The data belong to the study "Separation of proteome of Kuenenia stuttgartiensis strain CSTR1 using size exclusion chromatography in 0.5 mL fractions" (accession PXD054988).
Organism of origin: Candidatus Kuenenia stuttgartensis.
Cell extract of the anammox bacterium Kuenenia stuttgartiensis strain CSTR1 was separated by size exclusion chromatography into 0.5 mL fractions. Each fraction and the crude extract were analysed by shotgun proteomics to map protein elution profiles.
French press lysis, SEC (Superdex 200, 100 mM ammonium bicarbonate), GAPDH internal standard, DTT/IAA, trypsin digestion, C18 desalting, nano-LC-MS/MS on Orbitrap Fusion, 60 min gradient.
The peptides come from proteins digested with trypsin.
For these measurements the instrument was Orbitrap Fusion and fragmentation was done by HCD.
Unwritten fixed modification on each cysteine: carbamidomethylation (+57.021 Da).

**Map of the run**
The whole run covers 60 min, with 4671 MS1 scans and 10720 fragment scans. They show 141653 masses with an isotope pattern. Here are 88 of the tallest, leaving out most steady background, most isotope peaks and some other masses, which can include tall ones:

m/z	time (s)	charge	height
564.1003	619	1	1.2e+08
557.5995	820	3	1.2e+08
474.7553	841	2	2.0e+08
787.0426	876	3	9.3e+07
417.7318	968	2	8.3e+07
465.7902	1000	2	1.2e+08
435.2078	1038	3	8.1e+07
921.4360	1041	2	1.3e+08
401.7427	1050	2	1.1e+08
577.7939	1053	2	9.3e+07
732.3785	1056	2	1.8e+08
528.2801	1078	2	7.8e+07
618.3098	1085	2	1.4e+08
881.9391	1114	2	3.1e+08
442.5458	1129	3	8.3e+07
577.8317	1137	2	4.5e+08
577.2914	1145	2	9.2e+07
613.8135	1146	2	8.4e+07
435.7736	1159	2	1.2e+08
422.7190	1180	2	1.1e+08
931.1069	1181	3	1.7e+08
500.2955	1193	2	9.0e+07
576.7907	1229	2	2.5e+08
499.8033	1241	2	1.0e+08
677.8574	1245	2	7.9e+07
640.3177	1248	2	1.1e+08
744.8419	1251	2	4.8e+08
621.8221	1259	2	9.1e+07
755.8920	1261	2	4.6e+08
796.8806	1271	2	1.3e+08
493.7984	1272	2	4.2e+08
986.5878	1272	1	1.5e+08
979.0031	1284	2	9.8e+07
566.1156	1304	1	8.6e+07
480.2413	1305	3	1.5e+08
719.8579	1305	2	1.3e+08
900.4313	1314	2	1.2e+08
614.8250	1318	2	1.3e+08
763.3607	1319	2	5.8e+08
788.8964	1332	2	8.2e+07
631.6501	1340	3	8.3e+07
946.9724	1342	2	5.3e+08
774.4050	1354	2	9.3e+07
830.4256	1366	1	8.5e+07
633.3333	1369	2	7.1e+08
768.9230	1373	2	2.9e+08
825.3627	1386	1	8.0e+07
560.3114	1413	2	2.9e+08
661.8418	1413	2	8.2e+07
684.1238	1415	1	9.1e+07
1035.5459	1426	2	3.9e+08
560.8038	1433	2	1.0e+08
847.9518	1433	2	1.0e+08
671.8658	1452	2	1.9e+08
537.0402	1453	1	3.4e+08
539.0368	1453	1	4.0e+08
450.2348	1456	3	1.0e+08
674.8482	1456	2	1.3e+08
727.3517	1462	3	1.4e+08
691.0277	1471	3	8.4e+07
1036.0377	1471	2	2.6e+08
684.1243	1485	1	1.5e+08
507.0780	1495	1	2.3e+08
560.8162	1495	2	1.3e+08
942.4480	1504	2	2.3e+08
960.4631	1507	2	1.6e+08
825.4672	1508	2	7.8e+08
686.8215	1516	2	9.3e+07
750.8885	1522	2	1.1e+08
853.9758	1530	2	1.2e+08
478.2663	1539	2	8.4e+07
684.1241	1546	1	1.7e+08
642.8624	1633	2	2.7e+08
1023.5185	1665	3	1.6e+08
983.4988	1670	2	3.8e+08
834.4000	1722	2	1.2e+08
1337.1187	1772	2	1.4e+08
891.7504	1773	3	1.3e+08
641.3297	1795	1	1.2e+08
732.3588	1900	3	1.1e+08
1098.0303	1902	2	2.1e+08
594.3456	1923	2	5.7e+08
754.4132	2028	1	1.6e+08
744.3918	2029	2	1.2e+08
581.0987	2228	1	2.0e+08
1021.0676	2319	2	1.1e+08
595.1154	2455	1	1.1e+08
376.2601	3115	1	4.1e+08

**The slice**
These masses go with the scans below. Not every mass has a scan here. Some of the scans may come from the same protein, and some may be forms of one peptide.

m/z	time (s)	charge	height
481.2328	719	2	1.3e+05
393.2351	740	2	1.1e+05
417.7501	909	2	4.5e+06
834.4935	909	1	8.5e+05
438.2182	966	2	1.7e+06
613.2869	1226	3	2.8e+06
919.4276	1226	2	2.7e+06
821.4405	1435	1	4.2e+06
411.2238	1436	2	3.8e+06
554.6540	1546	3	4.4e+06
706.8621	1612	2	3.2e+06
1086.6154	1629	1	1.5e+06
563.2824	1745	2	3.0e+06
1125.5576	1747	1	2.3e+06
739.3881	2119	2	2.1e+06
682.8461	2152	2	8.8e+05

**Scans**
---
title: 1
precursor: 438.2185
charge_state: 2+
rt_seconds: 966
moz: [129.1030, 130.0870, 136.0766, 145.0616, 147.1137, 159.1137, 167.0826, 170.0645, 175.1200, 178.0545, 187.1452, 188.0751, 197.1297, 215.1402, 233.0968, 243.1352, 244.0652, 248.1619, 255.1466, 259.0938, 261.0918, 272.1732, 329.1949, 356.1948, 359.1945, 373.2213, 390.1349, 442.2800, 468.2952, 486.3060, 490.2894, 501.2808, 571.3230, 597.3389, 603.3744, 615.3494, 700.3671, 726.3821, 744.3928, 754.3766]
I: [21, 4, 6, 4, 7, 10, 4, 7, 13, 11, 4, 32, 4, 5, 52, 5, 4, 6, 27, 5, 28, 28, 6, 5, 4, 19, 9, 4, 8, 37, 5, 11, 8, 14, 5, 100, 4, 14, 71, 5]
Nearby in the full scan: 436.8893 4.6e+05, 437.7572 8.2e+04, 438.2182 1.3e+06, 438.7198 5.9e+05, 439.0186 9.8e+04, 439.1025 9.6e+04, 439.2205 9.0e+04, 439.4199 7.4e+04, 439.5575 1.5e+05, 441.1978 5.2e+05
Ranking:
1) MEELTPR - 0.99
Matched peaks: 175.1200 (y1), 187.1452 (internal LT-CO), 197.1297 (internal LT-H2O), 215.1402 (internal LT), 233.0968 (a2), 243.1352 (internal EL), 255.1466 (y2-NH3), 259.0938 (internal EE), 261.0918 (b2), 272.1732 (y2), 356.1948 (y3-NH3), 373.2213 (y3), 390.1349 (b3), 468.2952 (y4-H2O), 486.3060 (y4), 597.3389 (y5-H2O), 615.3494 (y5), 726.3821 (y6-H2O), 744.3928 (y6)

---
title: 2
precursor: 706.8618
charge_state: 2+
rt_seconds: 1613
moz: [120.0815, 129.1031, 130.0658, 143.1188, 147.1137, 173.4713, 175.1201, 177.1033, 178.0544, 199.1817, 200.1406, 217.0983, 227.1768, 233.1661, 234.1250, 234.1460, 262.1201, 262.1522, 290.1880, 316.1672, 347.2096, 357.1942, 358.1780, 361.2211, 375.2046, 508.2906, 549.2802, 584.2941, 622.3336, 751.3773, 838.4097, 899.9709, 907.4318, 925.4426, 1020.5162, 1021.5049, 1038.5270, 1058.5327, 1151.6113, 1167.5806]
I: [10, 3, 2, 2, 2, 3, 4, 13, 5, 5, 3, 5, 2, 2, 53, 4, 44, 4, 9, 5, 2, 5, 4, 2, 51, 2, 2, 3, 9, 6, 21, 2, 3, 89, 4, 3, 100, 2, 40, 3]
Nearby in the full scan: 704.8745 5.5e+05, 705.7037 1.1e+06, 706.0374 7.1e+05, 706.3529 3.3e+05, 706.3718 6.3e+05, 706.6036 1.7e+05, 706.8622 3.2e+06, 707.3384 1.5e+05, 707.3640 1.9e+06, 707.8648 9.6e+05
Ranking:
1) NFIISSENFVSR - 0.99
Matched peaks: 120.0815 (F immonium), 175.1201 (y1), 199.1817 (internal II-CO), 227.1768 (internal II), 234.1250 (a2), 262.1201 (b2), 262.1522 (y2), 347.2096 (a3), 357.1942 (b3-H2O), 358.1780 (b3-NH3), 361.2211 (y3), 375.2046 (b3), 508.2906 (y4), 622.3336 (y5), 751.3773 (y6), 838.4097 (y7), 907.4318 (y8-H2O), 925.4426 (y8), 1020.5162 (y9-H2O), 1021.5049 (y9-NH3), 1038.5270 (y9), 1151.6113 (y10)

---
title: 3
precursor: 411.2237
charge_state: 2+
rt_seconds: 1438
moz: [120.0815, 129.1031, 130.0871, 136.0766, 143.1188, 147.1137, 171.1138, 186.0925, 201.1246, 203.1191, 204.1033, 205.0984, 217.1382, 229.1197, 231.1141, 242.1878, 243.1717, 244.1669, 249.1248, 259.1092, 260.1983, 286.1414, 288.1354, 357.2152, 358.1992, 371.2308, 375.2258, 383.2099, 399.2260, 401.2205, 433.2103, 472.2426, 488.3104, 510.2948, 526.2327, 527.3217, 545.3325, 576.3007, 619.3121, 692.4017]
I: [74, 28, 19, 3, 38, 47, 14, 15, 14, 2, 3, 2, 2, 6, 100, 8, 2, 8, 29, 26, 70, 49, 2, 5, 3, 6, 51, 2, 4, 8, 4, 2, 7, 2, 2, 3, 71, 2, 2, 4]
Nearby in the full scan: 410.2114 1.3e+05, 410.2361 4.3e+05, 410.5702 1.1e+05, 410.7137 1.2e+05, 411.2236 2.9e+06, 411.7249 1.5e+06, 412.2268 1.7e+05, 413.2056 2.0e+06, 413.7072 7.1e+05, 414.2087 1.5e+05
Ranking:
1) EFGIDLK - 0.99
Matched peaks: 120.0815 (F immonium), 129.1031 (y1-H2O), 130.0871 (y1-NH3), 143.1188 (internal GI-CO), 147.1137 (y1), 171.1138 (internal GI), 201.1246 (internal ID-CO), 205.0984 (internal FG), 229.1197 (internal ID), 242.1878 (y2-H2O), 243.1717 (y2-NH3), 249.1248 (a2), 259.1092 (b2-H2O), 260.1983 (y2), 286.1414 (internal GID), 357.2152 (y3-H2O), 358.1992 (y3-NH3), 375.2258 (y3), 399.2260 (internal GIDL), 433.2103 (internal FGID), 488.3104 (y4), 527.3217 (y5-H2O), 545.3325 (y5), 692.4017 (y6)

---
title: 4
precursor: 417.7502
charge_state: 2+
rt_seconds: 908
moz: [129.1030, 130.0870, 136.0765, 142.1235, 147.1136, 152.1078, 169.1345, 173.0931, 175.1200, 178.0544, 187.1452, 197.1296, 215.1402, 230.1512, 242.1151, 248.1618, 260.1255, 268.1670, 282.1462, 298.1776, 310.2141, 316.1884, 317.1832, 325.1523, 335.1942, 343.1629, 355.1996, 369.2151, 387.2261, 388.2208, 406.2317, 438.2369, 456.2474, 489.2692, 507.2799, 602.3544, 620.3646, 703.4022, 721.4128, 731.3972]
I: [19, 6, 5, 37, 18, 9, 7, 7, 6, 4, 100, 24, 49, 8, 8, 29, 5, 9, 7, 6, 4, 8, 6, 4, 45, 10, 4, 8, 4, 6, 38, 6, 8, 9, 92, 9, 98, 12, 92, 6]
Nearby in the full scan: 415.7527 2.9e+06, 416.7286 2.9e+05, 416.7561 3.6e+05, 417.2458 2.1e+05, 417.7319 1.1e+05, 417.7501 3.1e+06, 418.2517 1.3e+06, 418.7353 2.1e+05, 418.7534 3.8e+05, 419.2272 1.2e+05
Ranking:
1) ITITASTK - 0.99
Matched peaks: 129.1030 (y1-H2O), 130.0870 (y1-NH3), 147.1136 (y1), 173.0931 (internal TA), 187.1452 (a2), 197.1296 (b2-H2O), 215.1402 (b2), 230.1512 (y2-H2O), 242.1151 (internal TAS-H2O), 248.1618 (y2), 260.1255 (internal TAS), 298.1776 (internal TIT-H2O), 310.2141 (b3-H2O), 316.1884 (internal TIT), 317.1832 (y3-H2O), 335.1942 (y3), 387.2261 (internal TITA), 388.2208 (y4-H2O), 406.2317 (y4), 489.2692 (y5-H2O), 507.2799 (y5), 602.3544 (y6-H2O), 620.3646 (y6), 703.4022 (y7-H2O), 721.4128 (y7)

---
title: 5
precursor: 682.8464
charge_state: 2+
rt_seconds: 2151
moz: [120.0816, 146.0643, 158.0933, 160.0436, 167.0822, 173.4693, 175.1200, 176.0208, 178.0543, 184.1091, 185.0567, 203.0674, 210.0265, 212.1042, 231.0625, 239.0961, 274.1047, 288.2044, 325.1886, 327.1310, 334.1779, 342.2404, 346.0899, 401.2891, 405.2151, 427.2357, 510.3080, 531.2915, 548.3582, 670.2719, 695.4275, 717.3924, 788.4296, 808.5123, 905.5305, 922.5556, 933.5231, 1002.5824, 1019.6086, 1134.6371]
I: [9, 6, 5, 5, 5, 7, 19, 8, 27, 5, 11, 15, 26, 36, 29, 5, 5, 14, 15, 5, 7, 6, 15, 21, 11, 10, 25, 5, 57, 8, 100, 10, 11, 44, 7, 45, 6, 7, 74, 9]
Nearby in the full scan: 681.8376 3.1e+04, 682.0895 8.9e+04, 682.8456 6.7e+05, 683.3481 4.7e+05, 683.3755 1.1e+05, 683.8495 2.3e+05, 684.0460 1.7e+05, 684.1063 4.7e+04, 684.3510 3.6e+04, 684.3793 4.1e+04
Ranking:
1) DDDPNLFFLLR - 0.99
Matched peaks: 120.0816 (F immonium), 158.0933 (y1-NH3), 175.1200 (y1), 184.1091 (internal PN-CO), 203.0674 (a2), 212.1042 (internal PN), 231.0625 (b2), 288.2044 (y2), 325.1886 (internal PNL), 327.1310 (internal DPN), 346.0899 (b3), 401.2891 (y3), 510.3080 (y8++), 548.3582 (y4), 670.2719 (b6), 695.4275 (y5), 808.5123 (y6), 905.5305 (y7-NH3), 922.5556 (y7), 1002.5824 (y8-NH3), 1019.6086 (y8), 1134.6371 (y9)

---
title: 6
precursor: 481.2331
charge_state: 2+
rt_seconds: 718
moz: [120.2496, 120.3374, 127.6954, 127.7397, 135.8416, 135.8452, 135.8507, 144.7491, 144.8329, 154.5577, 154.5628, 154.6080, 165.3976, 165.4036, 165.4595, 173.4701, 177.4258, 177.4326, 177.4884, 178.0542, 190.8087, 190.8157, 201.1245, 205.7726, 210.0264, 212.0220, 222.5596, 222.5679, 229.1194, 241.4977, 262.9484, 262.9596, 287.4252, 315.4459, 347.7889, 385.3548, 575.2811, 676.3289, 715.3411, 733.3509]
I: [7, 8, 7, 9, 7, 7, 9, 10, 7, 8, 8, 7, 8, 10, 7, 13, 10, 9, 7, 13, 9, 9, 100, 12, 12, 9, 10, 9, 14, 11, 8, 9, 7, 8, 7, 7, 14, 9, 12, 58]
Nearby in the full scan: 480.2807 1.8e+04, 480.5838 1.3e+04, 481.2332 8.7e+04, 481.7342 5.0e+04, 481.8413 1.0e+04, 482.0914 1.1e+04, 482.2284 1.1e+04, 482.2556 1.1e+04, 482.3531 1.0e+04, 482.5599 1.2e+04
Ranking:
1) DLGTGNEQK - 0.55
2) something unlisted - 0.45
Matched peaks: 201.1245 (a2), 229.1194 (b2), 575.2811 (y5), 676.3289 (y6), 715.3411 (y7-H2O), 733.3509 (y7)

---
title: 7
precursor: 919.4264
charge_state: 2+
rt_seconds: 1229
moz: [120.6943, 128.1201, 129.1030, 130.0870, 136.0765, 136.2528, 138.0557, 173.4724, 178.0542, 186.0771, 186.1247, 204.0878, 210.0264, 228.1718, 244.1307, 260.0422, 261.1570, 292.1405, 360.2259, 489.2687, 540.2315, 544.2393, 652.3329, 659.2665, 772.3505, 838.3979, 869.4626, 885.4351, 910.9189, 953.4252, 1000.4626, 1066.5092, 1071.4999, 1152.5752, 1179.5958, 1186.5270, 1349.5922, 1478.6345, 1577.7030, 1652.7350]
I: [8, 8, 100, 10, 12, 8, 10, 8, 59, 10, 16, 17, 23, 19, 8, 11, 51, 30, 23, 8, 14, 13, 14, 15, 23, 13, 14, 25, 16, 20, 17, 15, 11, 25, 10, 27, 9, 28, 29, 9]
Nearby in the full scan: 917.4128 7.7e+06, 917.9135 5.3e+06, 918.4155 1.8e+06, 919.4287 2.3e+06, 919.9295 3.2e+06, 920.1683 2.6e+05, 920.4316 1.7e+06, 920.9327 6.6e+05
Ranking:
1) GKGGEDDIIDADYEVKN - 0.99
Matched peaks: 136.0765 (Y immonium), 186.1247 (b2), 228.1718 (internal VK), 244.1307 (y2-NH3), 261.1570 (y2), 360.2259 (y3), 489.2687 (y4), 544.2393 (b6), 652.3329 (y5), 659.2665 (b7), 772.3505 (b8), 838.3979 (y7), 885.4351 (b9), 910.9189 (p-NH3++), 953.4252 (y8), 1000.4626 (b10), 1066.5092 (y9), 1071.4999 (b11), 1179.5958 (y10), 1186.5270 (b12), 1349.5922 (b13), 1478.6345 (b14), 1577.7030 (b15), 1652.7350 (y15)

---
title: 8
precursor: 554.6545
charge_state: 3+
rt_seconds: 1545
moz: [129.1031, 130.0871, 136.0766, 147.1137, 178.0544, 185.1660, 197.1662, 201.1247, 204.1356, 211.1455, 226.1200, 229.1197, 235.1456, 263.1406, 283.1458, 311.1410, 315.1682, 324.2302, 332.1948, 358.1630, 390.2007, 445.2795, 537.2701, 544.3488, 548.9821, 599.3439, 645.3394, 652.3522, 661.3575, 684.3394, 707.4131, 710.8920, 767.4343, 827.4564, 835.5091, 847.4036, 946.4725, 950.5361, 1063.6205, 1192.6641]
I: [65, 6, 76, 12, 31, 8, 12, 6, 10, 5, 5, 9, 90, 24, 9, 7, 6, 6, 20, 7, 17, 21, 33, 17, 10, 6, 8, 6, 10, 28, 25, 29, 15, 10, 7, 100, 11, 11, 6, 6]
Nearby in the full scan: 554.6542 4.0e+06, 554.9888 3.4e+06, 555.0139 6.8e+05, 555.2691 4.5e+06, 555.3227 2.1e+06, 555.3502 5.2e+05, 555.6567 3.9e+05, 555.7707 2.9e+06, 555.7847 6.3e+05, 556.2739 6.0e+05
Ranking:
1) KIVEELDKYVIGQK - 0.99
Matched peaks: 129.1031 (y1-H2O), 130.0871 (y1-NH3), 136.0766 (Y immonium), 147.1137 (y1), 315.1682 (y3-NH3), 324.2302 (b3-NH3), 332.1948 (y3), 358.1630 (internal VEE), 445.2795 (y4), 544.3488 (y5), 548.9821 (p-NH3+++), 599.3439 (b5), 652.3522 (y11-H2O++), 661.3575 (y11++), 707.4131 (y6), 710.8920 (y12++), 767.4343 (y13++), 827.4564 (b7), 835.5091 (y7), 950.5361 (y8), 1063.6205 (y9), 1192.6641 (y10)

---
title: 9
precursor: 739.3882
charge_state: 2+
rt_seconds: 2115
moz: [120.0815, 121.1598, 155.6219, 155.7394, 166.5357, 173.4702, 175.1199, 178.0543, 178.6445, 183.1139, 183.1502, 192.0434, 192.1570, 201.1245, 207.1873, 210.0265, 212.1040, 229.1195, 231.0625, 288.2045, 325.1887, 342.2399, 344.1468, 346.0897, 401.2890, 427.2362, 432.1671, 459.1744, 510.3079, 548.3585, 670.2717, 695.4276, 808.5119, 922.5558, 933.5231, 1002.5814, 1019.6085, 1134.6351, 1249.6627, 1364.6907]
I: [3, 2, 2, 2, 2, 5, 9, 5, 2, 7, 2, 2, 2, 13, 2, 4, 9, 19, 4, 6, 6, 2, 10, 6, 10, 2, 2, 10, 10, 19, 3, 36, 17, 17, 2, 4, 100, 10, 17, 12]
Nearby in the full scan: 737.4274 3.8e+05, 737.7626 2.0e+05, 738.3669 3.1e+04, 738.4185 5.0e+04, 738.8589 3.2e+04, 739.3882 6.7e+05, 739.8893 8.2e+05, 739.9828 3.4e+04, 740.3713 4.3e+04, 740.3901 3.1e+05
Relative to scan 5, this peptide measures about 113.08 Da heavier. Shared peaks include that scan's y3, y4, y5, y6, y7, y8, y8++ and y9. Shifted by that mass: that scan's b2 to 344.1468 (b3 here), b3 to 459.1744 (b4 here).
Ranking:
1) LDDDPNLFFLLR - 0.99
Matched peaks: 120.0815 (F immonium), 175.1199 (y1), 201.1245 (a2), 212.1040 (internal PN), 229.1195 (b2), 231.0625 (internal DD), 288.2045 (y2), 325.1887 (internal PNL), 344.1468 (b3), 346.0897 (internal DDD), 401.2890 (y3), 459.1744 (b4), 510.3079 (y8++), 548.3585 (y4), 670.2717 (b6), 695.4276 (y5), 808.5119 (y6), 922.5558 (y7), 1002.5814 (y8-NH3), 1019.6085 (y8), 1134.6351 (y9), 1249.6627 (y10), 1364.6907 (y11)

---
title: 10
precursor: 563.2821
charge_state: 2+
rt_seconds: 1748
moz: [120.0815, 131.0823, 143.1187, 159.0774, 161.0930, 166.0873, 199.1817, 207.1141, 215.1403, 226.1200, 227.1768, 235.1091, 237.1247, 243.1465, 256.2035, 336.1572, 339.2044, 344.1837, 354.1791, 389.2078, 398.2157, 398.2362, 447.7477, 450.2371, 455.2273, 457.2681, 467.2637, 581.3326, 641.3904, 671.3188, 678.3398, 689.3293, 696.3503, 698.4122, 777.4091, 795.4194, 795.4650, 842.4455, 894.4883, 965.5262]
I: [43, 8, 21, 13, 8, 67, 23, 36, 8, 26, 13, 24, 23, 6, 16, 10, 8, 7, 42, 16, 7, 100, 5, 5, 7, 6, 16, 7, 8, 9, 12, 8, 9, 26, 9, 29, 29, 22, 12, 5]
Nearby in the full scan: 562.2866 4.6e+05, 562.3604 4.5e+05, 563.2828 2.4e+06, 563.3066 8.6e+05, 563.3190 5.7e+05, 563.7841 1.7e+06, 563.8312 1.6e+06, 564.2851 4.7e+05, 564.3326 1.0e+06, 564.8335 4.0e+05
Ranking:
1) SFTPQQISAF - 0.99
Matched peaks: 120.0815 (F immonium), 166.0873 (y1), 207.1141 (a2), 235.1091 (b2), 237.1247 (y2), 336.1572 (b3), 354.1791 (internal PQQ), 455.2273 (internal TPQQ), 467.2637 (internal PQQI), 671.3188 (b6-H2O), 689.3293 (b6)

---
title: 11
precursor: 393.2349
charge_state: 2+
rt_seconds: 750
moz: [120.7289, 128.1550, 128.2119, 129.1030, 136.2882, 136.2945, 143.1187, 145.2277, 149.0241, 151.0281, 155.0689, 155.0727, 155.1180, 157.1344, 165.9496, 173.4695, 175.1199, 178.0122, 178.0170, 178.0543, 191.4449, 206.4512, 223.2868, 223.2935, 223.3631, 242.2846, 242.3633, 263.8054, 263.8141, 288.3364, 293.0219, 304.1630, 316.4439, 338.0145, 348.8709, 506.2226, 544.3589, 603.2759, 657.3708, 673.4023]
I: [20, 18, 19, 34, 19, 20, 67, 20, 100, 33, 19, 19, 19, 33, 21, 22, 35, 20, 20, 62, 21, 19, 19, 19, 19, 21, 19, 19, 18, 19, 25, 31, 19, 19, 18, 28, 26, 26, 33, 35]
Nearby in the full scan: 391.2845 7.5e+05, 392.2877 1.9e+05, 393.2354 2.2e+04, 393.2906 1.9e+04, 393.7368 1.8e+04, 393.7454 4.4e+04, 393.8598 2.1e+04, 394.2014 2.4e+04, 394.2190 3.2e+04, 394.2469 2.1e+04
Ranking: unknown

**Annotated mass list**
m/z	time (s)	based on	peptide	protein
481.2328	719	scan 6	DLGTGNEQK (uncertain)	hsp70, if the peptide is right
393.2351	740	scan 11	unknown	-
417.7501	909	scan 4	ITITASTK	hsp70
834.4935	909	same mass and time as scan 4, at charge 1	ITITASTK	hsp70
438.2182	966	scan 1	MEELTPR	hslU
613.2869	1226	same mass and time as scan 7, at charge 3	GKGGEDDIIDADYEVKN	hsp70
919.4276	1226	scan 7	GKGGEDDIIDADYEVKN	hsp70
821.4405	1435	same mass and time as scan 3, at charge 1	EFGIDLK	hsp70
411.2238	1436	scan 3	EFGIDLK	hsp70
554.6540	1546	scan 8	KIVEELDKYVIGQK	hslU
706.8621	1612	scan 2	NFIISSENFVSR	7 transmembrane helices usually fused to an inactive transglutaminase domain-containing protein (A0A2C9CAE9)
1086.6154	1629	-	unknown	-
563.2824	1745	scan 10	SFTPQQISAF	hsp70
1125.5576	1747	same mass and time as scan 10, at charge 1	SFTPQQISAF	hsp70
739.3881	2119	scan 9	LDDDPNLFFLLR	SWIM-type domain-containing protein (Q1Q3F2)
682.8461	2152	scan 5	DDDPNLFFLLR	SWIM-type domain-containing protein (Q1Q3F2)

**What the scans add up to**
- Scans 1 and 8: 2 peptides of ATP-dependent protease ATPase subunit HslU (hslU, A0A2C9CHP5, Kuenenia stuttgartiensis). These scans cover residues 1-21 of its 449 residues.
- Scans 3, 4, 7 and 10: 4 peptides of Chaperone protein DnaK (hsp70, Q1Q6N6, Kuenenia stuttgartiensis). These scans cover residues 89-98, 223-229, 475-482 and 606-622 of its 622 residues. Scan 6 may belong here too.
- Scans 5 and 9: 2 peptides of SWIM-type domain-containing protein (KsCSTR_22640, Q1Q3F2, Kuenenia stuttgartiensis). These scans cover residues 185-196 of its 330 residues.